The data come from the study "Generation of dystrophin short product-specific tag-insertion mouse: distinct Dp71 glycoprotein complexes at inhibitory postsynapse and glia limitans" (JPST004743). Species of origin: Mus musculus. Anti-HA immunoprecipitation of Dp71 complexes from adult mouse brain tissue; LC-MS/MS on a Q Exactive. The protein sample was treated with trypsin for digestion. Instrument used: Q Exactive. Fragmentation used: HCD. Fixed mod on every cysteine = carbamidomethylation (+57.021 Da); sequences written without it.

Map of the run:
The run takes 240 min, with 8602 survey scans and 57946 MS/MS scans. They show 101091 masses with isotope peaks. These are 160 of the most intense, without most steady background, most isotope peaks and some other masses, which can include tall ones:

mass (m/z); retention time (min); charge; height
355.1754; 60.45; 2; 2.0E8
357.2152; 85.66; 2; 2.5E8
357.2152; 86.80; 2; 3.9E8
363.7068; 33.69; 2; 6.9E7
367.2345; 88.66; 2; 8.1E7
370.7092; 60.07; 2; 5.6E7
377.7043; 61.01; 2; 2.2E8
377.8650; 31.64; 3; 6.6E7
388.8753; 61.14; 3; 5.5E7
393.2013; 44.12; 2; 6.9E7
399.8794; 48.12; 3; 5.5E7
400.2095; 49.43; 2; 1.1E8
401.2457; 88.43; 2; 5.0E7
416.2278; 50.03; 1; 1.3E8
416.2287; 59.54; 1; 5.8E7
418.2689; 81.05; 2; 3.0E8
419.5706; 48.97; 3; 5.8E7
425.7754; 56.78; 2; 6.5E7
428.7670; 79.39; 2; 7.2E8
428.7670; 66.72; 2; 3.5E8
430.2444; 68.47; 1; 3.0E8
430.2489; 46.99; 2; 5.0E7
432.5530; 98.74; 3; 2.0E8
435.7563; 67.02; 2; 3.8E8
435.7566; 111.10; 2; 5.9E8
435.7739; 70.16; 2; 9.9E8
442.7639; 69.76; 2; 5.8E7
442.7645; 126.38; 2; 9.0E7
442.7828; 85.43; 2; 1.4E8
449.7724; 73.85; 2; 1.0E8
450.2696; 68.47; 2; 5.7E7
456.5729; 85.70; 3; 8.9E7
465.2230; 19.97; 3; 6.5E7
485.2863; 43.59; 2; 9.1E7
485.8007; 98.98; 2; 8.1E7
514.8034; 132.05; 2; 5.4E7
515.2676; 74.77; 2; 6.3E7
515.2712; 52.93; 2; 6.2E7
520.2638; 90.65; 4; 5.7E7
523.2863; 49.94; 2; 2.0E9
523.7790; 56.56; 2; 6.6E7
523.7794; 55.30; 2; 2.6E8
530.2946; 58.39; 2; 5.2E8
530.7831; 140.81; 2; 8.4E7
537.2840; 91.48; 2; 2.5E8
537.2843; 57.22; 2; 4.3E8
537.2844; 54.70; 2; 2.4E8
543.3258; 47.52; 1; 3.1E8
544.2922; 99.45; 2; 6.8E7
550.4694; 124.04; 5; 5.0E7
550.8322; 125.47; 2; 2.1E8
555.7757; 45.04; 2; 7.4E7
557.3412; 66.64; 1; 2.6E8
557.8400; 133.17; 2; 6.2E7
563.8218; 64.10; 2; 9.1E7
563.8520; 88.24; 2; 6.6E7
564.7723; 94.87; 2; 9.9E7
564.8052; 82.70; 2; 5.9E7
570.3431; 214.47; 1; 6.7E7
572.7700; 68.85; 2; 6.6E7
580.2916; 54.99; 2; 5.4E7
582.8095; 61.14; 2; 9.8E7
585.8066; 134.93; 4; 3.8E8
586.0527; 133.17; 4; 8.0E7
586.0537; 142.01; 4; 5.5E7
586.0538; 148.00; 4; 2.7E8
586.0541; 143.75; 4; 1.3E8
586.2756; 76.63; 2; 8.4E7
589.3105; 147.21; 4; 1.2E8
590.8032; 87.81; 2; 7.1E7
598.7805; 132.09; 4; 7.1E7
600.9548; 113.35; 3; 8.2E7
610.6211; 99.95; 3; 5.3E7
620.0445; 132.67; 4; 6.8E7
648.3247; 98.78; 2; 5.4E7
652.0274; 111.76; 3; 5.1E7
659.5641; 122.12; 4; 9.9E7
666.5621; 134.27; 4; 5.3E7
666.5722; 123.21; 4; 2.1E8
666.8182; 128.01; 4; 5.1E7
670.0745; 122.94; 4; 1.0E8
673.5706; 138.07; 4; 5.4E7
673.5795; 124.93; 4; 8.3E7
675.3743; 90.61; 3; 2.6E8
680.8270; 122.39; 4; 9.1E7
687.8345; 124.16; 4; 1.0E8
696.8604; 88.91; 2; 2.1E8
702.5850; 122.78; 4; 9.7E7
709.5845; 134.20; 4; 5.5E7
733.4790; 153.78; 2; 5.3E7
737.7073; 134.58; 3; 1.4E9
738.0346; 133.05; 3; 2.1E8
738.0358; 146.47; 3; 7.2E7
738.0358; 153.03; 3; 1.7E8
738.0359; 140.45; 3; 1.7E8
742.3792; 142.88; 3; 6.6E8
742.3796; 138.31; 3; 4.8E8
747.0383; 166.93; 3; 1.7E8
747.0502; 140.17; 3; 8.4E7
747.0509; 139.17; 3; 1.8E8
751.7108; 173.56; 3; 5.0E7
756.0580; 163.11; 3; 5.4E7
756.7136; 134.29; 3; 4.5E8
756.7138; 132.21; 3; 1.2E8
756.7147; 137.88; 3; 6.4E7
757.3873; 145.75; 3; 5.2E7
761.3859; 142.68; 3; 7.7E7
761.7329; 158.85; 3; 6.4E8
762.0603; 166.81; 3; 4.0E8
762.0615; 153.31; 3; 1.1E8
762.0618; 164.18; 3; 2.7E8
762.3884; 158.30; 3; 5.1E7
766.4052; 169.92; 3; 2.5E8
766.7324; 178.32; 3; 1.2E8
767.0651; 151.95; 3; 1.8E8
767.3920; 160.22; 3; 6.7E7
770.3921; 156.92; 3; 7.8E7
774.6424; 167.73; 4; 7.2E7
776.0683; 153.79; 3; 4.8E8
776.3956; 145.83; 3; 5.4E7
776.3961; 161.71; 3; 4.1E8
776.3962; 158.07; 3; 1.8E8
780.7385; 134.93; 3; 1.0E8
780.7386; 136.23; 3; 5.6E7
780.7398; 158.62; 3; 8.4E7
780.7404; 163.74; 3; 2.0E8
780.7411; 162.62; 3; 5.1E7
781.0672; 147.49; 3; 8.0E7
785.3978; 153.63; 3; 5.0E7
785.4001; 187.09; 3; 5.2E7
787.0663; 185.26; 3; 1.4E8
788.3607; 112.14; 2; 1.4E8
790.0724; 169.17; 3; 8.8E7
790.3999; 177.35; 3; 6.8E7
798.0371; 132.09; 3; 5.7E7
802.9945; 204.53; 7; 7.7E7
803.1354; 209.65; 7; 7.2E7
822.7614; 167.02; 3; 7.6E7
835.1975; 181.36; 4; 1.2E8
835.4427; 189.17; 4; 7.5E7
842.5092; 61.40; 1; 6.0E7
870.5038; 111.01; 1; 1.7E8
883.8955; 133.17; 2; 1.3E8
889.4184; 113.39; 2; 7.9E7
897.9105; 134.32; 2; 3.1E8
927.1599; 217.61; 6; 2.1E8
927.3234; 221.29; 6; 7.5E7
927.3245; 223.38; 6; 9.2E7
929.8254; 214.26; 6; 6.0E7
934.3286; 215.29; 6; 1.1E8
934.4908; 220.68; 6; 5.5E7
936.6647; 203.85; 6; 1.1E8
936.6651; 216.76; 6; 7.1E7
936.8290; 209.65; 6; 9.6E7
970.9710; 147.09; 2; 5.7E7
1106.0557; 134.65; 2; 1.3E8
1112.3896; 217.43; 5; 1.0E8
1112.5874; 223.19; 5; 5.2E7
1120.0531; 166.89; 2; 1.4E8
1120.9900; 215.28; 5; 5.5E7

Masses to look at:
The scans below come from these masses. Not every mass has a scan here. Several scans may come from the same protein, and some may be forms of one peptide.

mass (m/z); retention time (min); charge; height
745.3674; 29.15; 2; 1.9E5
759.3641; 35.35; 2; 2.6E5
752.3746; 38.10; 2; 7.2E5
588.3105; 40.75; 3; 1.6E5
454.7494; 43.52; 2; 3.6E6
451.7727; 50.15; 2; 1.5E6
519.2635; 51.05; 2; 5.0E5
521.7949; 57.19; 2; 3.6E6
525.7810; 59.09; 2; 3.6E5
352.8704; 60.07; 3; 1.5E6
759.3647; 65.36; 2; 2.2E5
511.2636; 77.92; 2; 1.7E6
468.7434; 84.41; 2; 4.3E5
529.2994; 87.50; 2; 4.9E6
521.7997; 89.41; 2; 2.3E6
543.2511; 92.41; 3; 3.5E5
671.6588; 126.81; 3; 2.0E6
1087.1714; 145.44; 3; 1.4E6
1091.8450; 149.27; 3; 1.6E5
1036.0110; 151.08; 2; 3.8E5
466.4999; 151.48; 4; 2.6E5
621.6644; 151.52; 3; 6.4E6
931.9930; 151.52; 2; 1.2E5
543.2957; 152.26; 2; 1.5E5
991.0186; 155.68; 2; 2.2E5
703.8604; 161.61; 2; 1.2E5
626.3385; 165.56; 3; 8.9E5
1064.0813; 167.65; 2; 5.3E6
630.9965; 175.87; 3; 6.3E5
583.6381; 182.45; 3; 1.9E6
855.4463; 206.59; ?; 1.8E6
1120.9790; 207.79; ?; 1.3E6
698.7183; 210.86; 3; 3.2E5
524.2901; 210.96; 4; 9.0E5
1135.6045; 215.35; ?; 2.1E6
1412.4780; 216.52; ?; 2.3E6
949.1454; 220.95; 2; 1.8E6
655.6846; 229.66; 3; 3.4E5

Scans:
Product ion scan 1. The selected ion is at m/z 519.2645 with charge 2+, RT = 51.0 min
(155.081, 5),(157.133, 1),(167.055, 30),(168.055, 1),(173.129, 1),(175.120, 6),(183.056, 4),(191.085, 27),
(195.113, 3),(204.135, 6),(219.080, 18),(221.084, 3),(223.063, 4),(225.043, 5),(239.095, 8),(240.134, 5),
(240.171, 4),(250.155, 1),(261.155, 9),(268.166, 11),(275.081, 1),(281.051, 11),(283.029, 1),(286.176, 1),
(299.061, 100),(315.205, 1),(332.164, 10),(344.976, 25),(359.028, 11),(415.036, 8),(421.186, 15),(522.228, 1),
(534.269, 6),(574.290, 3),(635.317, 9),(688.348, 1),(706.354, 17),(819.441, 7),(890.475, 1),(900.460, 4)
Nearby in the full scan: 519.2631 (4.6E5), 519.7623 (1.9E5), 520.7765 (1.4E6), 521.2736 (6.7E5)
Proposed peptide: M[+15.9949]ALATLCGGK (high)
Fragment assignments:
* 191.085 = a2
* 219.080 = b2
* 706.354 = y7
* 421.186 = y4
* 268.166 = b3-CH4SO
* 332.164 = b3
* 635.317 = y6
* 261.155 = y3
* 819.441 = y8
* 204.135 = y2
* 534.269 = y5
* 155.081 = b2-CH4SO
* 890.475 = y9
* 275.081 = internal CGG
* 286.176 = internal LAT
* 688.348 = y7-H2O

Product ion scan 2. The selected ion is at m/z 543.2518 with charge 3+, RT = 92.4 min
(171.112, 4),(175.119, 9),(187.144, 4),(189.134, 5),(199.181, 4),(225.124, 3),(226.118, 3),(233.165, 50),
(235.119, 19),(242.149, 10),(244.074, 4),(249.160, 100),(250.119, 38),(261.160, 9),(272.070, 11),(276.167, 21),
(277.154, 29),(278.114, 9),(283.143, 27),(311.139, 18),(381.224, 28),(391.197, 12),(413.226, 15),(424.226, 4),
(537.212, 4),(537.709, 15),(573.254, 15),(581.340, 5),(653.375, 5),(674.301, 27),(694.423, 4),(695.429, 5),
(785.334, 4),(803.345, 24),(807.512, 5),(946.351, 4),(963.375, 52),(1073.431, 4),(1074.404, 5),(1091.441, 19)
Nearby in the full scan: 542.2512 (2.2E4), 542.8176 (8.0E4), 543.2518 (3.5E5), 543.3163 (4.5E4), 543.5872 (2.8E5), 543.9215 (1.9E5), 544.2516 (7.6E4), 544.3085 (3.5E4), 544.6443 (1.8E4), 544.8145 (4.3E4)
Proposed peptide: LYFLQCETCHSR[+14.0157] (high)
Fragment assignments:
* 249.160 = a2
* 963.375 = y7
* 233.165 = internal FL-CO
* 277.154 = b2
* 283.143 = internal YF-CO
* 674.301 = y5
* 803.345 = y6
* 276.167 = y2
* 1091.441 = y8
* 311.139 = internal YF
* 537.709 = y8-NH3++
* 573.254 = y4
* 413.226 = y3
* 242.149 = internal LQ
* 261.160 = internal FL
* 1074.404 = y8-NH3
* 189.134 = y1
* 946.351 = y7-NH3
* 424.226 = b3
* 537.212 = y8-H2O++
* 1073.431 = y8-H2O
* 785.334 = y6-H2O

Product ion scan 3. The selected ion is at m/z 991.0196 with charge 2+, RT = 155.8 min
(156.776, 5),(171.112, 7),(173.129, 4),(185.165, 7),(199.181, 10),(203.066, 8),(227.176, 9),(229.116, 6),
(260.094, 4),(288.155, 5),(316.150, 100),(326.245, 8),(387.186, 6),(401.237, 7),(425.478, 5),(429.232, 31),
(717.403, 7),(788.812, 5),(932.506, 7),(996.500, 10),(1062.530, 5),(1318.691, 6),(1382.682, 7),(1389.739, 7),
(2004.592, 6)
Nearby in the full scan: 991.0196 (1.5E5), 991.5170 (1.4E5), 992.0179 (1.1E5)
Proposed peptide: SDLLVAADSITNTM[+15.9949]SSLVK (high)
Fragment assignments:
* 316.150 = b3
* 429.232 = b4
* 996.500 = y9
* 199.181 = internal LL-CO
* 227.176 = internal LL
* 326.245 = internal LLV
* 203.066 = b2
* 171.112 = internal VA
* 401.237 = a4
* 932.506 = y9-CH4SO
* 1382.682 = y13
* 387.186 = internal ADSI
* 229.116 = internal DL
* 1318.691 = y13-CH4SO
* 288.155 = a3

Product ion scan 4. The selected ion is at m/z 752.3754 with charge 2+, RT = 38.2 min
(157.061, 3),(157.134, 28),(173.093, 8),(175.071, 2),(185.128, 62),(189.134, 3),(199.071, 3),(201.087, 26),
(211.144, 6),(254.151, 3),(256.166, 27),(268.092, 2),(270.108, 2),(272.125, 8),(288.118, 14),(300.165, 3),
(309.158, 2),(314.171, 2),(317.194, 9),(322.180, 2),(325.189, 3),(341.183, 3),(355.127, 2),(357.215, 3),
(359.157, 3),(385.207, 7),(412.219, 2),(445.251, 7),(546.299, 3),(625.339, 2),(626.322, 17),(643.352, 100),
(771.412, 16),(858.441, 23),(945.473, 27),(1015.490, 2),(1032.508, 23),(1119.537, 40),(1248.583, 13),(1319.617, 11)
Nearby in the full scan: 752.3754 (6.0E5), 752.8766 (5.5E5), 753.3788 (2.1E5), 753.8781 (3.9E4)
Proposed peptide: LAAESSSSQPTQQR[+14.0157] (high)
Fragment assignments:
* 643.352 = y5
* 185.128 = b2
* 1119.537 = y10
* 157.134 = a2
* 256.166 = b3
* 945.473 = y8
* 201.087 = internal AE
* 858.441 = y7
* 1032.508 = y9
* 626.322 = y5-NH3
* 771.412 = y6
* 288.118 = internal AES
* 1248.583 = y11
* 1319.617 = y12
* 317.194 = y2
* 272.125 = internal AAE
* 173.093 = internal AE-CO
* 385.207 = b4
* 445.251 = y3
* 546.299 = y4
* 300.165 = y2-NH3
* 157.061 = internal SS-H2O
* 357.215 = a4
* 359.157 = internal AAES
* 189.134 = y1
* 270.108 = internal AES-H2O
* 175.071 = internal SS
* 625.339 = y5-H2O

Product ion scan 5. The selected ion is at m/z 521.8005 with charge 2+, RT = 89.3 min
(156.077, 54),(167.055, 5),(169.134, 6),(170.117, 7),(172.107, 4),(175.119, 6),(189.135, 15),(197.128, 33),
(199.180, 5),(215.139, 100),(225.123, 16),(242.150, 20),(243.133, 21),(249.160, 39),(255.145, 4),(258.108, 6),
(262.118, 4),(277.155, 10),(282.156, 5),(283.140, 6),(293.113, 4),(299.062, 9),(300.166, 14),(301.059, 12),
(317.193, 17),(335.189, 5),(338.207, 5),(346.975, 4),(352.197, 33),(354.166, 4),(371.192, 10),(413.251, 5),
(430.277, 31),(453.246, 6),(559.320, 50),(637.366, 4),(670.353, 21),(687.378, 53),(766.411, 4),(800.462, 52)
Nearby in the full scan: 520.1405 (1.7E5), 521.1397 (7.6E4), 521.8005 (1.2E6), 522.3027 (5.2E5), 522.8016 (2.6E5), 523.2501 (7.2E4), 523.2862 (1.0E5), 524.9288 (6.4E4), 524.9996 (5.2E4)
Proposed peptide: EILQEIQR[+14.0157] (high)
Fragment assignments:
* 215.139 = a2
* 687.378 = y5
* 800.462 = y6
* 559.320 = y4
* 430.277 = y3
* 670.353 = y5-NH3
* 243.133 = b2
* 242.150 = internal LQ
* 317.193 = y2
* 225.123 = b2-H2O
* 189.135 = y1
* 300.166 = y2-NH3
* 371.192 = internal LQE
* 258.108 = internal QE
* 338.207 = b3-H2O
* 335.189 = y5-H2O++
* 413.251 = y3-NH3
* 172.107 = y1-NH3

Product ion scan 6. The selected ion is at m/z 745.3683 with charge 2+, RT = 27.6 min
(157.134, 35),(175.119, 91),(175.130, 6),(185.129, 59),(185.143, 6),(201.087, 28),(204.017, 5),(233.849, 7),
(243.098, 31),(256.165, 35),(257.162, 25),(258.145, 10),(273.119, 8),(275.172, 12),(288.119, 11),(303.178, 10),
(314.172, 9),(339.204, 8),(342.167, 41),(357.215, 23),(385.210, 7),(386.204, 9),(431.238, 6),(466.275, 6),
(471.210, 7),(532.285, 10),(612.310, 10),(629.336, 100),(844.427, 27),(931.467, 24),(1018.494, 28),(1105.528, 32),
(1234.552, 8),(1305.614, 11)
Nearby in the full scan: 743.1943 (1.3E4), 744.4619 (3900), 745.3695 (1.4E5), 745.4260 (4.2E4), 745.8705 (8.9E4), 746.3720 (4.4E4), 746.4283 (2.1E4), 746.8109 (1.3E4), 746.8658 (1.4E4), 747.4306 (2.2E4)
Compared with scan 4, the neutral mass is about 14.01 Da lighter. Recurring here: scan 4's b2, b3 and b4. Moved by the same mass: that scan's y1 to 175.119, y2 to 303.178, y3 to 431.238, y4 to 532.285, y5 to 629.336.
Proposed peptide: LAAESSSSQPTQQR (very high)
Fragment assignments:
* 629.336 = y5
* 175.119 = y1
* 185.129 = b2
* 157.134 = a2
* 256.165 = b3
* 1105.528 = y10
* 1018.494 = y9
* 201.087 = internal AE
* 844.427 = y7
* 931.467 = y8
* 357.215 = a4
* 1305.614 = y12
* 288.119 = internal AES
* 532.285 = y4
* 612.310 = y5-NH3
* 303.178 = y2
* 1234.552 = y11
* 385.210 = b4
* 431.238 = y3

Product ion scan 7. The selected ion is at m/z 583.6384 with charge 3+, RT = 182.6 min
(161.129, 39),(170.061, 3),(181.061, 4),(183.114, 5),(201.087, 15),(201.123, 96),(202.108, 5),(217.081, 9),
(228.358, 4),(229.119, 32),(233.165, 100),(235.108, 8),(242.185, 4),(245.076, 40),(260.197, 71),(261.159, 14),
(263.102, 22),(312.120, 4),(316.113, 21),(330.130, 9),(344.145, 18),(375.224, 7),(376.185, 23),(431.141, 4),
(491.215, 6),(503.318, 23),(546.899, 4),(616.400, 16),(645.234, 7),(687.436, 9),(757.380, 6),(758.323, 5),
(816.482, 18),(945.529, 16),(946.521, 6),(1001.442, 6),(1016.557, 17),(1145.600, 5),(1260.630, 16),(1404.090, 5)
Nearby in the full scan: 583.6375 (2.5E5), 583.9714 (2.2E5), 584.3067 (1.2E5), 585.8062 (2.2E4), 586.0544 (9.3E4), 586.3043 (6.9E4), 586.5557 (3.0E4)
Proposed peptide: not identified

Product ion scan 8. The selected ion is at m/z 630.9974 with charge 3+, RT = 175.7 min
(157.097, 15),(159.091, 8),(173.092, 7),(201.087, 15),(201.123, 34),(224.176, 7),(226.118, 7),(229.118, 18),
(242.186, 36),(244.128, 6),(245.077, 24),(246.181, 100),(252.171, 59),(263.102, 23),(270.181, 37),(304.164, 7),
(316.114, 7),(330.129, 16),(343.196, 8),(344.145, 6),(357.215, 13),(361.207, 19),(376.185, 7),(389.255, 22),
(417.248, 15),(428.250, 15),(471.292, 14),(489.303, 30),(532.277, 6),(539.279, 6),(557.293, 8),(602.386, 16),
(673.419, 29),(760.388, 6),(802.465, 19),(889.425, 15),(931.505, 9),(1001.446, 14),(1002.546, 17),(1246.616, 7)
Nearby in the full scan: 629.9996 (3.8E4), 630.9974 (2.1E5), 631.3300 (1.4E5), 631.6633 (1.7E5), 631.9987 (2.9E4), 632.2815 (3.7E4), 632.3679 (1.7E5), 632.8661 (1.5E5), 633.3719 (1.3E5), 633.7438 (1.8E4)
Proposed peptide: [+27.9949]-KIFDIDEAEEAIKDVK (high)
Fragment assignments:
* 246.181 = y2
* 252.171 = b2-H2O
* 270.181 = b2
* 242.186 = a2
* 201.123 = internal DI-CO
* 489.303 = y4
* 673.419 = y6
* 245.077 = internal DE
* 263.102 = internal FD
* 389.255 = a3
* 802.465 = y7
* 361.207 = y3
* 229.118 = internal DI
* 1002.546 = y9
* 602.386 = y5
* 330.129 = internal EAE
* 201.087 = internal EA
* 428.250 = internal AIKD
* 889.425 = b7
* 157.097 = b1
* 417.248 = b3
* 471.292 = y4-H2O
* 357.215 = internal IKD
* 931.505 = y8
* 557.293 = y10-H2O++
* 343.196 = y3-H2O
* 1246.616 = y11
* 316.114 = internal DEA
* 173.092 = internal EA-CO
* 376.185 = internal IFD
* 532.277 = b4
* 760.388 = b6
* 344.145 = internal DID
* 244.128 = internal KD

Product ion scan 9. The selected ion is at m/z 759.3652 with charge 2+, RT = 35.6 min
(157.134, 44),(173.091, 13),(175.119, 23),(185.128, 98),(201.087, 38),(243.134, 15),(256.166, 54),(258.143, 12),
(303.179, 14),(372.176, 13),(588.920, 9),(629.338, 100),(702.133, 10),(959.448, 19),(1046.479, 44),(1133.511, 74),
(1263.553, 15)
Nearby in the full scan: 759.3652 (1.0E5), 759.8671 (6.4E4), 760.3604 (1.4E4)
Proposed peptide: LAAESSS[+27.9949]SQPTQQR (low) / LAAESSSS[+27.9949]QPTQQR (low)
Positional isomers that this scan does not fully resolve.
Fragment assignments under the best match:
* 629.338 = y5
* 185.128 = b2
* 1133.511 = y10
* 256.166 = b3
* 1046.479 = y9
* 157.134 = a2
* 201.087 = internal AE
* 175.119 = y1
* 959.448 = y8
* 303.179 = y2
* 173.091 = internal AE-CO

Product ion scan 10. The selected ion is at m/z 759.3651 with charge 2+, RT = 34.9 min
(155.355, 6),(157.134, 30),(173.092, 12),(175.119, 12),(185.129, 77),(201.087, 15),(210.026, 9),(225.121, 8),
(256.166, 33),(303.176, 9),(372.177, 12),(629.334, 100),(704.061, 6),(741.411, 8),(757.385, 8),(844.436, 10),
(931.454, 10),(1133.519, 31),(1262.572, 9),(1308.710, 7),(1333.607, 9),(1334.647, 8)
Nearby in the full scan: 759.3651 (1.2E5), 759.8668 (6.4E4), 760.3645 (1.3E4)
Proposed peptide: LAAES[+27.9949]SSSQPTQQR (low) / LAAESS[+27.9949]SSQPTQQR (low)
Positional isomers that this scan does not fully resolve.
Fragment assignments under the best match:
* 629.334 = y5
* 185.129 = b2
* 256.166 = b3
* 1133.519 = y10
* 157.134 = a2
* 201.087 = internal AE
* 173.092 = internal AE-CO
* 175.119 = y1
* 931.454 = y8
* 844.436 = y7
* 1333.607 = y12
* 1262.572 = y11
* 303.176 = y2
* 757.385 = y6

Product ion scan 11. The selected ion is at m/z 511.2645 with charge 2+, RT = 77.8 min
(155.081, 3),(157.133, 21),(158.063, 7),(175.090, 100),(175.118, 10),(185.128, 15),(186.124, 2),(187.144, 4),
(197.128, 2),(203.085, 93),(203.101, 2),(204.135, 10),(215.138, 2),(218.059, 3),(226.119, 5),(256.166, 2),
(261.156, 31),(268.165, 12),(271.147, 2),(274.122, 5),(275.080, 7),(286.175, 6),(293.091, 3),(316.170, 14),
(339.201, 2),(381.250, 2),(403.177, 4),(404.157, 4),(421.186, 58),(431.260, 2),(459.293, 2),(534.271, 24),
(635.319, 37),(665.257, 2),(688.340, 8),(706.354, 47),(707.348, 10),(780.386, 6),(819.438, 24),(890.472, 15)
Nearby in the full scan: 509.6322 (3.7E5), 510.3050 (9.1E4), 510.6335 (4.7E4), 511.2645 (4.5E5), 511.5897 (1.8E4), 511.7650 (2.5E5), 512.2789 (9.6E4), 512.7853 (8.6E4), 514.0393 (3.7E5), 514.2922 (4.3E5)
Against scan 1, this peptide measures about 16.00 Da lighter. The peaks in common include scan 1's y2, y3, y4, y5, y6, y7, y8 and y9. Moved by the same mass: scan 1's b2 to 203.085, b3 to 316.170.
Proposed peptide: MALATLCGGK (very high)
Fragment assignments:
* 175.090 = a2
* 203.085 = b2
* 421.186 = y4
* 706.354 = y7
* 635.319 = y6
* 261.156 = y3
* 534.271 = y5
* 819.438 = y8
* 157.133 = internal AL-CO
* 185.128 = internal AL
* 890.472 = y9
* 316.170 = b3
* 268.165 = internal LAT-H2O
* 204.135 = y2
* 688.340 = y7-H2O
* 275.080 = internal CGG
* 286.175 = internal LAT
* 274.122 = internal LC
* 187.144 = internal TL-CO
* 403.177 = y4-H2O
* 404.157 = y4-NH3
* 218.059 = internal CG
* 186.124 = y2-H2O
* 215.138 = internal TL
* 197.128 = internal TL-H2O
* 256.166 = internal ALA

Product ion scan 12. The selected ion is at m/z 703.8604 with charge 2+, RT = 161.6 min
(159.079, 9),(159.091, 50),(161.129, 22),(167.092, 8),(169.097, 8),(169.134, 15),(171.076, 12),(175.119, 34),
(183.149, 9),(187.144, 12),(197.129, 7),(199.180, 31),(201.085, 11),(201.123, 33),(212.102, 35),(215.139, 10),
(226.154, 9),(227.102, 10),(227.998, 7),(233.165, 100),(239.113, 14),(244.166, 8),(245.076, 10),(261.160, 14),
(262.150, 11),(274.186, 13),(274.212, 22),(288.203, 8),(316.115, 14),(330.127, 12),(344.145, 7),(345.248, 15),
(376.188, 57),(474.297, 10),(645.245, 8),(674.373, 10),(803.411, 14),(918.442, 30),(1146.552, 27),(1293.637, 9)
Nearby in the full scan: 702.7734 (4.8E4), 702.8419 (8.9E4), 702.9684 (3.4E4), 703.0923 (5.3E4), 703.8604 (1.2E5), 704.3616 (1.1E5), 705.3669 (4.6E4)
Proposed peptide: not identified

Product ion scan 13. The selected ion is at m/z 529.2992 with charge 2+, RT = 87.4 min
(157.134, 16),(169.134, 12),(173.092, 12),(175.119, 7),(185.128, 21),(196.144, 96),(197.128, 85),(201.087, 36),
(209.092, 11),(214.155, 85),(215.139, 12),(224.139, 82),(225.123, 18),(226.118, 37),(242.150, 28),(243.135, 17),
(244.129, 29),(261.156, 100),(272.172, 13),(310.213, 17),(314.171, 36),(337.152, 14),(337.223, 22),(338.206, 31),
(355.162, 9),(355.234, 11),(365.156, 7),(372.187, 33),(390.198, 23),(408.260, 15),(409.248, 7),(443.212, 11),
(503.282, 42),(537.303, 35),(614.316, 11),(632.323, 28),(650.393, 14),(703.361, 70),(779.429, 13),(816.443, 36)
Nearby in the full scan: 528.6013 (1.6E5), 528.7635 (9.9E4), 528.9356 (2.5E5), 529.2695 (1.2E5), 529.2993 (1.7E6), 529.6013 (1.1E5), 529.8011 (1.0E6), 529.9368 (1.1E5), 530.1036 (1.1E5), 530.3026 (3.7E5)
Proposed peptide: QLIAELENK (very high)
Fragment assignments:
* 261.156 = y2
* 214.155 = a2
* 224.139 = b2-H2O
* 703.361 = y6
* 503.282 = y4
* 816.443 = y7
* 201.087 = internal AE
* 314.171 = internal IAE
* 537.303 = b5-H2O
* 372.187 = y3-H2O
* 338.206 = b3-NH3
* 244.129 = y2-NH3
* 632.323 = y5
* 242.150 = b2
* 390.198 = y3
* 337.223 = b3-H2O
* 185.128 = internal IA
* 225.123 = b2-NH3
* 243.135 = internal EL
* 157.134 = internal IA-CO
* 408.260 = b4-H2O
* 650.393 = b6-H2O
* 779.429 = b7-H2O
* 215.139 = internal EL-CO
* 173.092 = internal AE-CO
* 614.316 = y5-H2O
* 443.212 = internal AELE
* 355.234 = b3
* 409.248 = b4-NH3

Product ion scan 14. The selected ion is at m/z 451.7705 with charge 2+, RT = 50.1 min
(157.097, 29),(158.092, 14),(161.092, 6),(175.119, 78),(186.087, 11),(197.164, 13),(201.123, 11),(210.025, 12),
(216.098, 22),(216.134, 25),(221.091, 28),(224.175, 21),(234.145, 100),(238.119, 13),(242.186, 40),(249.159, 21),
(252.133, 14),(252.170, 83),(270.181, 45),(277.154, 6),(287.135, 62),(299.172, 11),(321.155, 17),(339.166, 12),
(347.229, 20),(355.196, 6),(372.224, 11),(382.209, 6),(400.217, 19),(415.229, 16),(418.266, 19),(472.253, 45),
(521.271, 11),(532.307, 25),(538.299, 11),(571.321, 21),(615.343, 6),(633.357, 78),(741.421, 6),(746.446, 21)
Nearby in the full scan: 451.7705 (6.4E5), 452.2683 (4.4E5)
Proposed peptide: [+27.9949]-KLTNALSK (moderate) / K[+27.9949]LTNALSK (very low)
Positional isomers that this scan does not fully resolve.
Fragment assignments under the best match:
* 234.145 = y2
* 252.170 = b2-H2O
* 633.357 = y6
* 287.135 = internal TNA
* 270.181 = b2
* 242.186 = a2
* 157.097 = b1
* 216.134 = y2-H2O
* 532.307 = y5
* 216.098 = internal TN
* 746.446 = y7
* 347.229 = y3
* 418.266 = y4
* 400.217 = internal LTNA
* 158.092 = internal NA-CO
* 299.172 = internal NAL
* 538.299 = b5-H2O
* 201.123 = y4-NH3++
* 186.087 = internal NA
* 615.343 = y6-H2O

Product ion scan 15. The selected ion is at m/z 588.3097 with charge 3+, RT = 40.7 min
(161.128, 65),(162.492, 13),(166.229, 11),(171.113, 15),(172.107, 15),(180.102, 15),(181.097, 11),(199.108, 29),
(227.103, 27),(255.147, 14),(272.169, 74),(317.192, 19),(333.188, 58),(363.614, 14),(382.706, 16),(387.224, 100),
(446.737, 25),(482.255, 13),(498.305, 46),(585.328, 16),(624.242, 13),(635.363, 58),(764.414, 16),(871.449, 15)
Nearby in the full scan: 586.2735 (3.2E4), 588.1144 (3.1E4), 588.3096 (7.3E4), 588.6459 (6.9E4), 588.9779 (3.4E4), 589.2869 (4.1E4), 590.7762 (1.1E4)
Proposed peptide: LRVEHEQASQPTPE[+14.0157]K (moderate) / LRVEHEQASQPTPEK[+14.0157] (very low)
Positional isomers that this scan does not fully resolve.
Fragment assignments under the best match:
* 387.224 = y3
* 635.363 = b5
* 498.305 = b4
* 199.108 = internal PT
* 446.737 = b7++
* 585.328 = y5
* 764.414 = b6
* 382.706 = b6++
* 871.449 = y8
* 171.113 = internal PT-CO
* 482.255 = b8++
* 181.097 = internal PT-H2O

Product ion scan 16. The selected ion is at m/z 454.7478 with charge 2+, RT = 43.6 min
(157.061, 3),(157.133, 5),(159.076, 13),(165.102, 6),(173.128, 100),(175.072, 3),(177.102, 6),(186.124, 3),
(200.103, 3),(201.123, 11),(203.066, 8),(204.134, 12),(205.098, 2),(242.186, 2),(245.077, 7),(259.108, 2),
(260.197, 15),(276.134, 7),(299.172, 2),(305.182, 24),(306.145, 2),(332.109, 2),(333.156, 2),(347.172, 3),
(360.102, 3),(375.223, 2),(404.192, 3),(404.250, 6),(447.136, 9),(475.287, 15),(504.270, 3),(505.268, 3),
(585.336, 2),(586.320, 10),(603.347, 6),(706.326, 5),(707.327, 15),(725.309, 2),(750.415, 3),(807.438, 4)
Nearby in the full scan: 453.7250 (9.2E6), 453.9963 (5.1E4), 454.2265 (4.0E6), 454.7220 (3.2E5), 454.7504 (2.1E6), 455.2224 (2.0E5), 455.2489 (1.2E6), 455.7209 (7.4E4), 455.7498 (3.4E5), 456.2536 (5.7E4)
Proposed peptide: TGFQAVTGK (very high)
Fragment assignments:
* 305.182 = y3
* 475.287 = y5
* 159.076 = b2
* 204.134 = y2
* 586.320 = y6-NH3
* 603.347 = y6
* 404.250 = y4
* 807.438 = y8
* 750.415 = y7
* 404.192 = internal GFQA
* 186.124 = y2-H2O
* 347.172 = internal FQA
* 299.172 = internal QAV
* 585.336 = y6-H2O
* 333.156 = internal GFQ
* 306.145 = b3

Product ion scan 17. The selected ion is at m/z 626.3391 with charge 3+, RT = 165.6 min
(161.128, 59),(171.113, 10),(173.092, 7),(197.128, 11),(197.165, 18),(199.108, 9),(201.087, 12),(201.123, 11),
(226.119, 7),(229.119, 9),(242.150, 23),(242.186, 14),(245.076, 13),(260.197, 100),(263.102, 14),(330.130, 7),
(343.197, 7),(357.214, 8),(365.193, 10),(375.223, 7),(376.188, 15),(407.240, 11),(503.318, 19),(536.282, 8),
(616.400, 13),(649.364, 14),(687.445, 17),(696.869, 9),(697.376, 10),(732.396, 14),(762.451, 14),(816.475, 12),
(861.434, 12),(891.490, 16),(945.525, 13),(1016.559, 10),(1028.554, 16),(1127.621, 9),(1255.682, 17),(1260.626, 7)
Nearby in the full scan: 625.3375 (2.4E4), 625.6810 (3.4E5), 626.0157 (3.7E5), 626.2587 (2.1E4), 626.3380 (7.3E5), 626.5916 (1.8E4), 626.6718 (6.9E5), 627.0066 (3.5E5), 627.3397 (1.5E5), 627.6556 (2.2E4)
Proposed peptide: not identified

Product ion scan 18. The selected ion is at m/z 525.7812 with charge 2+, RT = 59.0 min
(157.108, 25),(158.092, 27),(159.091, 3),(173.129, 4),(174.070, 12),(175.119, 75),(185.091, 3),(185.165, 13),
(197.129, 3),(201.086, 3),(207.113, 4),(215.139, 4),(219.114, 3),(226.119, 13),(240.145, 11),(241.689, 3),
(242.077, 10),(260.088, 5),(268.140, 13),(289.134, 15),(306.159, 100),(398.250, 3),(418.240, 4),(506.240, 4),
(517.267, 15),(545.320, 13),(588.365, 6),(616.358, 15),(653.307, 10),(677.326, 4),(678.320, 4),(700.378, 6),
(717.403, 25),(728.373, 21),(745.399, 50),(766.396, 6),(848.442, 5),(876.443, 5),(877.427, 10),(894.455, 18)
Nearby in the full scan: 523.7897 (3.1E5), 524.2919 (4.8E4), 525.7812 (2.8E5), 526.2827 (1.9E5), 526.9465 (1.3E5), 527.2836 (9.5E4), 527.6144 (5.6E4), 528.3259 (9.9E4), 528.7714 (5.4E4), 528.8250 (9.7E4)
Proposed peptide: RQLFAEMR (very high)
Fragment assignments:
* 306.159 = y2
* 175.119 = y1
* 745.399 = b6
* 158.092 = y1-NH3
* 717.403 = a6
* 157.108 = y1-H2O
* 728.373 = b6-NH3
* 894.455 = y7
* 517.267 = p-NH3++
* 289.134 = y2-NH3
* 616.358 = b5
* 268.140 = b2-NH3
* 545.320 = b4
* 653.307 = y5
* 877.427 = y7-NH3
* 588.365 = a5
* 766.396 = y6
* 848.442 = a7
* 876.443 = b7
* 506.240 = y4
* 201.086 = internal AE
* 219.114 = internal FA
* 398.250 = b3

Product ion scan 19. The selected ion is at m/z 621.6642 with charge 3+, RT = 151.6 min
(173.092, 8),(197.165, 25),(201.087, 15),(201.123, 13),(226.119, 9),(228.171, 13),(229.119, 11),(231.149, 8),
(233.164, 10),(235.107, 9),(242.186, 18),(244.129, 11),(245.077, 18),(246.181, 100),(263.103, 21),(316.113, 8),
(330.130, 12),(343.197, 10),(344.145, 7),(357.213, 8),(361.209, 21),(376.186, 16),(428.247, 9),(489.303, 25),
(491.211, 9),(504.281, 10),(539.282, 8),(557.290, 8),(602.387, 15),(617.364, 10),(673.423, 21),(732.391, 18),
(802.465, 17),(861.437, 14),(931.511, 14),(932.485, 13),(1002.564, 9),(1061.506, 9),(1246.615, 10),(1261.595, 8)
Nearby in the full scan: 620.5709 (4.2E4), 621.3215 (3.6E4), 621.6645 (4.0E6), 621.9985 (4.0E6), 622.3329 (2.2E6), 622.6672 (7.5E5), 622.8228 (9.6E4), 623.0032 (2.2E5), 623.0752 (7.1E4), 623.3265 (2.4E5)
Against scan 8, this peptide measures about 28.00 Da lighter. Shared peaks include scan 8's y2, y3, y4, y5, y6, y7, y8 and y11. Shifted by that mass: that scan's b2 to 242.186, b4 to 504.281, b6 to 732.391, b7 to 861.437.
Proposed peptide: KIFDIDEAEEAIKDVK (very high)
Fragment assignments:
* 246.181 = y2
* 489.303 = y4
* 263.103 = internal FD
* 673.423 = y6
* 361.209 = y3
* 242.186 = b2
* 732.391 = b6
* 245.077 = internal DE
* 802.465 = y7
* 376.186 = internal IFD
* 602.387 = y5
* 201.087 = internal EA
* 861.437 = b7
* 931.511 = y8
* 228.171 = y2-H2O
* 201.123 = internal DI-CO
* 330.130 = internal EAE
* 229.119 = internal DI
* 244.129 = b4-NH3++
* 504.281 = b4
* 1246.615 = y11
* 617.364 = b5
* 343.197 = y3-H2O
* 491.211 = internal FDID
* 428.247 = internal AIKD
* 235.107 = internal FD-CO
* 1061.506 = b9
* 316.113 = internal DEA
* 357.213 = internal IKD
* 557.290 = y10-H2O++
* 173.092 = internal EA-CO
* 1261.595 = b11
* 344.145 = internal DID

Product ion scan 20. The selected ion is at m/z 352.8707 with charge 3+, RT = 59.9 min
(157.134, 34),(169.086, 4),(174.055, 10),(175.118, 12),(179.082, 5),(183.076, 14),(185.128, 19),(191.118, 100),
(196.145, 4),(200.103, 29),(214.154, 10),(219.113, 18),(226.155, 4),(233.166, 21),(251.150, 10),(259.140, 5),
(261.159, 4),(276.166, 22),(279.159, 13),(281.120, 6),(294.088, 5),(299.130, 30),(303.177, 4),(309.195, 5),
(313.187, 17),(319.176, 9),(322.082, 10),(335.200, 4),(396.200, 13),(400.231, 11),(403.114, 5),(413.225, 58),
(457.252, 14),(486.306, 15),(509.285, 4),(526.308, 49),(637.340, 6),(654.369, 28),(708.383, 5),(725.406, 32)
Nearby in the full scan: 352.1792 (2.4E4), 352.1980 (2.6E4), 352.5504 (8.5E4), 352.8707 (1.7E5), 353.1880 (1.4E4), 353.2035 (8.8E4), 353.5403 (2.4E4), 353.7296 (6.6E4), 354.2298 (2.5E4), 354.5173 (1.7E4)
Proposed peptide: AFLAQIHSR[+14.0157] (moderate)
Fragment assignments:
* 191.118 = a2
* 413.225 = y3
* 526.308 = y4
* 157.134 = internal LA-CO
* 725.406 = y6
* 200.103 = internal AQ
* 654.369 = y5
* 276.166 = y2
* 233.166 = internal FL-CO
* 185.128 = internal LA
* 219.113 = b2
* 313.187 = internal LAQ
* 396.200 = y3-NH3
* 251.150 = internal IH
* 319.176 = y5-NH3++
* 637.340 = y5-NH3
* 708.383 = y6-NH3
* 259.140 = y2-NH3
* 509.285 = y4-NH3
* 261.159 = internal FL

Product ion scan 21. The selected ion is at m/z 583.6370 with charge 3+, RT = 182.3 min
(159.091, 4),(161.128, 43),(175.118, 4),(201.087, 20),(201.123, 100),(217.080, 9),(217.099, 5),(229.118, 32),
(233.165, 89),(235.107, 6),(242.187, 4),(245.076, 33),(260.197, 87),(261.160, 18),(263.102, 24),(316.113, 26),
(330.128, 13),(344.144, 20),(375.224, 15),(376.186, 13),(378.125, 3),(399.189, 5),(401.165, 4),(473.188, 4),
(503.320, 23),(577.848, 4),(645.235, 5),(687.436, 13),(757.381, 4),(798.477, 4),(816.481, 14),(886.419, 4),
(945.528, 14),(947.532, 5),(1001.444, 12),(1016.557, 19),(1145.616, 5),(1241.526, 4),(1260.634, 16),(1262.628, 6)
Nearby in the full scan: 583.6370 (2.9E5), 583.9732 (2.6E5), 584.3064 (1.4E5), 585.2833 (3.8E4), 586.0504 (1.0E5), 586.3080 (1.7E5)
Proposed peptide: unknown

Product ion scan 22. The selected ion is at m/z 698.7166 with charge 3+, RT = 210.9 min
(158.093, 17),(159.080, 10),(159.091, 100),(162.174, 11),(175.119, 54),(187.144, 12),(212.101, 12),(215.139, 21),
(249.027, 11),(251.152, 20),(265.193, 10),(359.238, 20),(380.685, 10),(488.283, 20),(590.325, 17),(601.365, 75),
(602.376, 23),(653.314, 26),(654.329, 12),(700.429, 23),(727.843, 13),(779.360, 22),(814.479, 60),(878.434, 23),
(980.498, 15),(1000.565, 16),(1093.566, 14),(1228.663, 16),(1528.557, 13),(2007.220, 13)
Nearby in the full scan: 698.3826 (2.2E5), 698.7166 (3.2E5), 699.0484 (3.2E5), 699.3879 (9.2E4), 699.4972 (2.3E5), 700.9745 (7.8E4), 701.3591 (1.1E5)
Proposed peptide: KCNLHLVDIWNVIEALR selected as M+1 (very high)
Fragment assignments:
* 159.091 = W immonium
* 601.365 = y5
* 814.479 = y7
* 175.119 = y1
* 653.314 = b5
* 700.429 = y6
* 359.238 = y3
* 488.283 = y4
* 251.152 = internal LH
* 158.093 = y1-NH3
* 1000.565 = y8
* 1228.663 = y10
* 980.498 = b8
* 1093.566 = b9

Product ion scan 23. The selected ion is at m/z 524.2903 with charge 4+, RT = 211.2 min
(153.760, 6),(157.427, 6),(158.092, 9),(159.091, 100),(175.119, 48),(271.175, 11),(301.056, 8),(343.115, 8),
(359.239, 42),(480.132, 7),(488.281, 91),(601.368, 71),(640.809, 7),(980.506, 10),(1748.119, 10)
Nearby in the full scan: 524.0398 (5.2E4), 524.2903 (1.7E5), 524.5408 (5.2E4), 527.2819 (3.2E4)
Proposed peptide: KCNLHLVDIWNVIEALR selected as M+1 (high)
Fragment assignments:
* 159.091 = W immonium
* 488.281 = y4
* 601.368 = y5
* 175.119 = y1
* 359.239 = y3
* 271.175 = y2-NH3
* 980.506 = b8
* 158.092 = y1-NH3

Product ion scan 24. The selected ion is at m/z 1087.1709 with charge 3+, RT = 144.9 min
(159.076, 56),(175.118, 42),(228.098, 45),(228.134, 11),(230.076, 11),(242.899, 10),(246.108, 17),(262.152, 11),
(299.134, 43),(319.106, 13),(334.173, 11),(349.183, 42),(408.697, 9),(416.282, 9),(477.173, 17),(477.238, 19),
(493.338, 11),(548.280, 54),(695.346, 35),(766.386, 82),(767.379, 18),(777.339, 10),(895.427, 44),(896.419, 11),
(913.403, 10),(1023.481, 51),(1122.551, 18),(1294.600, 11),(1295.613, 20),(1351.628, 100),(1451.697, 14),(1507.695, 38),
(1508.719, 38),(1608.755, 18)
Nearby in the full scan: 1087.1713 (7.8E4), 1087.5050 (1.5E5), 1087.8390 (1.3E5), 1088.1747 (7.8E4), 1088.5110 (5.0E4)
Proposed peptide: SASACPTPTHTPQDSLTGVGGDVQEAFAQSSR (very high)
Fragment assignments:
* 1351.628 = y13
* 766.386 = y7
* 159.076 = b2
* 548.280 = y5
* 1023.481 = y9
* 228.098 = b3-H2O
* 895.427 = y8
* 299.134 = b4-H2O
* 175.118 = y1
* 349.183 = y3
* 1507.695 = y15
* 695.346 = y6
* 477.238 = y4
* 1608.755 = y16
* 1122.551 = y10
* 246.108 = b3
* 477.173 = b5
* 319.106 = internal SAC
* 1294.600 = y12
* 228.134 = internal VQ
* 230.076 = internal GGD
* 262.152 = y2

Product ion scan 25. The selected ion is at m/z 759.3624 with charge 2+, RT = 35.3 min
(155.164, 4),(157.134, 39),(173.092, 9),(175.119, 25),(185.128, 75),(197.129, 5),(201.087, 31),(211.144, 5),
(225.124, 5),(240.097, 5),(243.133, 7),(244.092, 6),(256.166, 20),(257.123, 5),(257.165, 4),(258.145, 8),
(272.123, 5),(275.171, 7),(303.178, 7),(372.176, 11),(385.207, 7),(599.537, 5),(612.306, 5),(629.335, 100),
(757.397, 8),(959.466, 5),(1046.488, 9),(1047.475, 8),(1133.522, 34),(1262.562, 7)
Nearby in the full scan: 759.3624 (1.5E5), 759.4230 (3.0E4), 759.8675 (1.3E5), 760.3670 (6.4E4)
Proposed peptide: LAAESSS[+27.9949]SQPTQQR (low) / LAAESSSS[+27.9949]QPTQQR (low) / LAAESS[+27.9949]SSQPTQQR (very low)
Positional isomers that this scan does not fully resolve.
Fragment assignments under the best match:
* 629.335 = y5
* 185.128 = b2
* 157.134 = a2
* 1133.522 = y10
* 201.087 = internal AE
* 175.119 = y1
* 256.166 = b3
* 1046.488 = y9
* 173.092 = internal AE-CO
* 757.397 = y6
* 303.178 = y2
* 1262.562 = y11
* 385.207 = b4
* 272.123 = internal AAE
* 612.306 = y5-NH3
* 257.123 = internal QQ

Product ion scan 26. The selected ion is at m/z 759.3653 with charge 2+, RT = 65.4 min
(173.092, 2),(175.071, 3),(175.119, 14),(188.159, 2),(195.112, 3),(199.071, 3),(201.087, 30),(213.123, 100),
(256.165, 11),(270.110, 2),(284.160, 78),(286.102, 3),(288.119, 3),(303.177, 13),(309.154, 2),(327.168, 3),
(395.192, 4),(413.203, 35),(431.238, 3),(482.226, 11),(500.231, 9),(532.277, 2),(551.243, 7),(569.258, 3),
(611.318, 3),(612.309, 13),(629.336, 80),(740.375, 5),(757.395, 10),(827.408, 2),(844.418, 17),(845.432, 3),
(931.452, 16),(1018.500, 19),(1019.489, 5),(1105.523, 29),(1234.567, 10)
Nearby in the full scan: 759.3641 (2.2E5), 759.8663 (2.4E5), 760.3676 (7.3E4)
Against scan 6, this peptide measures about 27.99 Da heavier. The peaks in common include that scan's y2, y3, y5, y7, y8, y9, y10 and y11. Moved by the same mass: scan 6's b2 to 213.123, b3 to 284.160, b4 to 413.203.
Proposed peptide: [+27.9949]-LAAESSSSQPTQQR (high)
Fragment assignments:
* 213.123 = b2
* 629.336 = y5
* 284.160 = b3
* 413.203 = b4
* 201.087 = internal AE
* 1105.523 = y10
* 1018.500 = y9
* 844.418 = y7
* 931.452 = y8
* 175.119 = y1
* 612.309 = y5-NH3
* 303.177 = y2
* 256.165 = a3
* 482.226 = b5-H2O
* 757.395 = y6
* 1234.567 = y11
* 500.231 = b5
* 740.375 = y6-NH3
* 395.192 = b4-H2O
* 327.168 = internal QPT
* 431.238 = y3
* 288.119 = internal AES
* 195.112 = b2-H2O
* 569.258 = b6-H2O
* 175.071 = internal SS
* 309.154 = internal QPT-H2O
* 270.110 = internal AES-H2O
* 173.092 = internal AE-CO

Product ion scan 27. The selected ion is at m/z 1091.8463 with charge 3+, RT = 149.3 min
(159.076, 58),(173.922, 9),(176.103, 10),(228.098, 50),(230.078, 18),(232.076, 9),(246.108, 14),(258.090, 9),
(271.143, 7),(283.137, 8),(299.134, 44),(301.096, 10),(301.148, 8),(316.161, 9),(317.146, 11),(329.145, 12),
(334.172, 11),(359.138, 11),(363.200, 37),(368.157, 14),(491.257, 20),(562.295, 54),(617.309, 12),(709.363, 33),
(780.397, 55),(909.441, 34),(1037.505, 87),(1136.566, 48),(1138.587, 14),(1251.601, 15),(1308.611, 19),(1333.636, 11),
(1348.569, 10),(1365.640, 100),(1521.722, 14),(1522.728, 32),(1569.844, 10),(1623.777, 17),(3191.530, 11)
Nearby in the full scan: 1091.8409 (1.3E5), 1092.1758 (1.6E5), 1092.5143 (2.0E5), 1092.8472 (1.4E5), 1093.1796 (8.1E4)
Proposed peptide: SASACPTPTHTPQDSLTGVGGDVQEAFAQSSR[+14.0157] (low)
Fragment assignments:
* 1365.640 = y13
* 1037.505 = y9
* 159.076 = b2
* 780.397 = y7
* 562.295 = y5
* 228.098 = b3-H2O
* 1136.566 = y10
* 299.134 = b4-H2O
* 363.200 = y3
* 909.441 = y8
* 709.363 = y6
* 491.257 = y4
* 1308.611 = y12
* 230.078 = internal GGD
* 1251.601 = y11
* 246.108 = b3
* 1521.722 = y15
* 329.145 = internal QEA
* 359.138 = internal CPT
* 317.146 = b4
* 258.090 = internal CP
* 232.076 = internal AC
* 271.143 = internal GVGG

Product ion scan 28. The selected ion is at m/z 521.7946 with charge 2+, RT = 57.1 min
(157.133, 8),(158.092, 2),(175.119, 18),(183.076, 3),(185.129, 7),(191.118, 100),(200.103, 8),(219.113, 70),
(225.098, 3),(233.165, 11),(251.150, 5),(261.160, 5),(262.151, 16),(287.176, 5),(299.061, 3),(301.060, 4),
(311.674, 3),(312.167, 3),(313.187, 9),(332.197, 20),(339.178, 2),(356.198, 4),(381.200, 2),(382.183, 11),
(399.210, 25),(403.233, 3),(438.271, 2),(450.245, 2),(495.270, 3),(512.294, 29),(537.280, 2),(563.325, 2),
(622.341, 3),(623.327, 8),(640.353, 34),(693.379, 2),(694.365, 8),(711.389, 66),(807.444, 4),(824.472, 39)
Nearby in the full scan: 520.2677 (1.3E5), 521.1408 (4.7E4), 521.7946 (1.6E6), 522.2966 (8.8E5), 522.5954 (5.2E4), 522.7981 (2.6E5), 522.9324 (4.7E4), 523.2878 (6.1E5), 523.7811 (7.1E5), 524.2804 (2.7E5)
Proposed peptide: AFLAQIHSR (very high)
Fragment assignments:
* 191.118 = a2
* 219.113 = b2
* 711.389 = y6
* 824.472 = y7
* 640.353 = y5
* 512.294 = y4
* 399.210 = y3
* 332.197 = b3
* 175.119 = y1
* 262.151 = y2
* 233.165 = internal FL-CO
* 382.183 = y3-NH3
* 313.187 = internal LAQ
* 157.133 = internal LA-CO
* 694.365 = y6-NH3
* 200.103 = internal AQ
* 623.327 = y5-NH3
* 185.129 = internal LA
* 261.160 = internal FL
* 251.150 = internal IH
* 356.198 = y6++
* 807.444 = y7-NH3
* 225.098 = internal HS
* 403.233 = b4
* 622.341 = y5-H2O
* 311.674 = y5-H2O++
* 312.167 = y5-NH3++
* 495.270 = y4-NH3
* 381.200 = y3-H2O
* 693.379 = y6-H2O
* 158.092 = y1-NH3
* 450.245 = internal AQIH

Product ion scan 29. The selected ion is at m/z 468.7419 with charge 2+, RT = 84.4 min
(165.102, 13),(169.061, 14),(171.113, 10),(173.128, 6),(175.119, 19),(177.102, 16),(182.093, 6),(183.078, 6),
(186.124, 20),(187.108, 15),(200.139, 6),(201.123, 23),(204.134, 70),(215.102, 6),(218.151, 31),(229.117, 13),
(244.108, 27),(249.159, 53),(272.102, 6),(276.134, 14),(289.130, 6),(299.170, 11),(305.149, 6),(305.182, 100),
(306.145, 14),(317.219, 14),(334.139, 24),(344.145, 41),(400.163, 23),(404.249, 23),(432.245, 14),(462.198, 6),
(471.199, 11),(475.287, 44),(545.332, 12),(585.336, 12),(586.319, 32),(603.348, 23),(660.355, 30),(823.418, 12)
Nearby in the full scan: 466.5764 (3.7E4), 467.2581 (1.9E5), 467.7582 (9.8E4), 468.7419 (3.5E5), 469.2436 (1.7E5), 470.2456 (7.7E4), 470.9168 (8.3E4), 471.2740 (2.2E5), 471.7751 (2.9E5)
Against scan 16, the neutral mass is about 27.99 Da heavier. Recurring here: that scan's y2, y3, y4, y5 and y6. Shifted by that mass: that scan's b3 to 334.139.
Proposed peptide: [+27.9949]-TGFQAVTGK (high)
Fragment assignments:
* 305.182 = y3
* 204.134 = y2
* 475.287 = y5
* 586.319 = y6-NH3
* 334.139 = b3
* 603.348 = y6
* 201.123 = internal VT
* 404.249 = y4
* 186.124 = y2-H2O
* 187.108 = y2-NH3
* 306.145 = a3
* 169.061 = b2-H2O
* 276.134 = internal FQ
* 585.336 = y6-H2O
* 299.170 = internal QAV
* 171.113 = internal AV
* 173.128 = internal VT-CO
* 462.198 = b4

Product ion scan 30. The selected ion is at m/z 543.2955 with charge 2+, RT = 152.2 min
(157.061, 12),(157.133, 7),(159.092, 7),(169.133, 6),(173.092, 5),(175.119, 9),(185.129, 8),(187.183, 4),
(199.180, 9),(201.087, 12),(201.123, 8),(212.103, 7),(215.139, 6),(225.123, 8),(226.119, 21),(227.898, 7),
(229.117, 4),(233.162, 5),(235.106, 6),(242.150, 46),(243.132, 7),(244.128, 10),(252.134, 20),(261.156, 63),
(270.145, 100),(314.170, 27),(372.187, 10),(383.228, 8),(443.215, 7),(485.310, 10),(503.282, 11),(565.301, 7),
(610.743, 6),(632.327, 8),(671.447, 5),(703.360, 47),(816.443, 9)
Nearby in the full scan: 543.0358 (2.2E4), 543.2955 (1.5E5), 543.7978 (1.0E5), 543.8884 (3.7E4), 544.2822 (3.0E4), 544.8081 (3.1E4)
Against scan 13, the neutral mass is about 27.99 Da heavier. Recurring here: scan 13's y2, y4, y5, y6 and y7. Moved by the same mass: scan 13's b2 to 270.145, b3 to 383.228.
Proposed peptide: [+27.9949]-QLIAELENK (high)
Fragment assignments:
* 270.145 = b2
* 261.156 = y2
* 703.360 = y6
* 242.150 = a2
* 314.170 = internal IAE
* 252.134 = b2-H2O
* 201.087 = internal AE
* 157.061 = b1
* 503.282 = y4
* 244.128 = y2-NH3
* 372.187 = y3-H2O
* 816.443 = y7
* 632.327 = y5
* 225.123 = internal EL-H2O
* 383.228 = b3
* 185.129 = internal IA
* 443.215 = internal AELE
* 243.132 = internal EL
* 157.133 = internal IA-CO
* 565.301 = b5-H2O
* 215.139 = internal EL-CO
* 173.092 = internal AE-CO

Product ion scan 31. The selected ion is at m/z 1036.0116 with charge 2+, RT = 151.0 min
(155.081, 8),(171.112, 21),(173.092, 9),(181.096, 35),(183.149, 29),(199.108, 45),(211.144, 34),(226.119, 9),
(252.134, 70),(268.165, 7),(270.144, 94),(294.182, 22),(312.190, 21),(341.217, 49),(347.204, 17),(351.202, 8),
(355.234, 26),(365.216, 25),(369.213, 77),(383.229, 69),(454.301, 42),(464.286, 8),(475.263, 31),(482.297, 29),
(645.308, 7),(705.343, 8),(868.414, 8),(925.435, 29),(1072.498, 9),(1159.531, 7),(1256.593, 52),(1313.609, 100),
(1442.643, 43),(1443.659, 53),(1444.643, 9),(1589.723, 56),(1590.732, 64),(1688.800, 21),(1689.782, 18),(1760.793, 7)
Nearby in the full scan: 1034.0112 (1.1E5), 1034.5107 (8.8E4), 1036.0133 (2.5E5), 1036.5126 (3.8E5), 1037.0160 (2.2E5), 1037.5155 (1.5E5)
Proposed peptide: LPTAVFEGPSFGYTEQSAR[+14.0157] (high)
Fragment assignments:
* 1313.609 = y12
* 270.144 = internal PTA
* 369.213 = internal PTAV
* 252.134 = internal PTA-H2O
* 383.229 = b4
* 1590.732 = y14 isotope
* 1589.723 = y14
* 1443.659 = y13 isotope
* 1256.593 = y11
* 199.108 = internal PT
* 1442.643 = y13
* 454.301 = a5
* 181.096 = internal PT-H2O
* 211.144 = b2
* 475.263 = y4
* 925.435 = y8
* 183.149 = a2
* 482.297 = b5
* 355.234 = a4
* 365.216 = b4-H2O
* 294.182 = b3-H2O
* 1688.800 = y15
* 171.112 = internal AV
* 312.190 = b3
* 347.204 = y3
* 1072.498 = y9
* 173.092 = internal TA
* 868.414 = y7
* 464.286 = b5-H2O
* 155.081 = internal GP
* 705.343 = y6
* 1159.531 = y10

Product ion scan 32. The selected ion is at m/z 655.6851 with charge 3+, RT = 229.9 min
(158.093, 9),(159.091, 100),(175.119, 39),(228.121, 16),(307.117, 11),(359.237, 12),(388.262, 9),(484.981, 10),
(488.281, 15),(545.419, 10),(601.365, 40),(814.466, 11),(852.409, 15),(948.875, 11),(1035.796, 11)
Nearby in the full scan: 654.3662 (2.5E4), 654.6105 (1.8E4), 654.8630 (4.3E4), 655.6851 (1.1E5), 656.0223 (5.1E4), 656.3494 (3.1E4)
Proposed peptide: CNLHLVDIWNVIEALR (high)
Fragment assignments:
* 159.091 = W immonium
* 601.365 = y5
* 175.119 = y1
* 852.409 = b7
* 488.281 = y4
* 359.237 = y3
* 814.466 = y7
* 158.093 = y1-NH3

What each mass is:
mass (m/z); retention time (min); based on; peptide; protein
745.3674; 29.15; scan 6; LAAESSSSQPTQQR; Dtna
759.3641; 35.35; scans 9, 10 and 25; LAAESSS[+27.9949]SQPTQQR (site uncertain); Dtna
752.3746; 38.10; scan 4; LAAESSSSQPTQQR[+14.0157]; Dtna
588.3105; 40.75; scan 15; LRVEHEQASQPTPE[+14.0157]K (site uncertain); Dtna
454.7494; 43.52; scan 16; TGFQAVTGK; Eif2s2
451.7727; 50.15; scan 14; [+27.9949]-KLTNALSK (site uncertain); Dtna
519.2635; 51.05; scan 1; M[+15.9949]ALATLCGGK; Dtna
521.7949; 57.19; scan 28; AFLAQIHSR; Dtna
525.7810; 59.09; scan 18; RQLFAEMR; Dtna
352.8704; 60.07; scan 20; AFLAQIHSR[+14.0157] (uncertain); Dtna, if the peptide is right
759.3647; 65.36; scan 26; [+27.9949]-LAAESSSSQPTQQR; Dtna
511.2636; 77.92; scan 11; MALATLCGGK; Dtna
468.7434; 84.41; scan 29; [+27.9949]-TGFQAVTGK; Eif2s2
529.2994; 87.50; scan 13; QLIAELENK; Dtna (or a close relative)
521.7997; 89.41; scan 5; EILQEIQR[+14.0157]; Dtna (or a close relative)
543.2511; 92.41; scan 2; LYFLQCETCHSR[+14.0157]; Eif2s2
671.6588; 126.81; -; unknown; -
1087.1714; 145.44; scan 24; SASACPTPTHTPQDSLTGVGGDVQEAFAQSSR; Dtna
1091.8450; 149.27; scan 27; SASACPTPTHTPQDSLTGVGGDVQEAFAQSSR[+14.0157] (only a guess); Dtna, if the peptide is right
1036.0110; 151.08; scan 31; LPTAVFEGPSFGYTEQSAR[+14.0157]; Dtna
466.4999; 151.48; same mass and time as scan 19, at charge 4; KIFDIDEAEEAIKDVK; Eif2s2
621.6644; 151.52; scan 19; KIFDIDEAEEAIKDVK; Eif2s2
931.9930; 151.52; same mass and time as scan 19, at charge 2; KIFDIDEAEEAIKDVK; Eif2s2
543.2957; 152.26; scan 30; [+27.9949]-QLIAELENK; Dtna (or a close relative)
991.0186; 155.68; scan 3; SDLLVAADSITNTM[+15.9949]SSLVK; Dtna
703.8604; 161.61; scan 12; unknown; -
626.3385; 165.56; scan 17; unknown; -
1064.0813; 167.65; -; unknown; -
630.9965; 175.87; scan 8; [+27.9949]-KIFDIDEAEEAIKDVK; Eif2s2
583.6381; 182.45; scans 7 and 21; unknown; -
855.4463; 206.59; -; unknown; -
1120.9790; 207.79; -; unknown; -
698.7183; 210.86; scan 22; KCNLHLVDIWNVIEALR selected as M+1; Dtna
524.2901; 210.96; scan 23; KCNLHLVDIWNVIEALR selected as M+1; Dtna
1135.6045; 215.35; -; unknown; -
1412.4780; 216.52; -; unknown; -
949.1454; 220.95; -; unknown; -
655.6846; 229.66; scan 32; CNLHLVDIWNVIEALR; Dtna

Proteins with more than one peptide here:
- Scans 1, 3, 4, 5, 6, 9, 10, 11, 13, 14, 15, 18, 22, 23, 24, 25, 26, 28, 30, 31 and 32: 13 peptides of Dystrobrevin alpha (Dtna, Q9D2N4). These scans cover residues 16-23, 47-63, 134-143, 177-195, 298-305, 441-454, 471-479, 482-504, 583-614, 619-637 and 672-680 of its 746 residues. 2 of the peptides could also come from a close relative. Scans 20 and 27 may belong here too.
- Scans 2, 8, 16, 19 and 29: 3 peptides of Eukaryotic translation initiation factor 2 subunit 2 (Eif2s2, Q99L45). These scans cover residues 87-102, 295-306 and 314-322 of its 331 residues.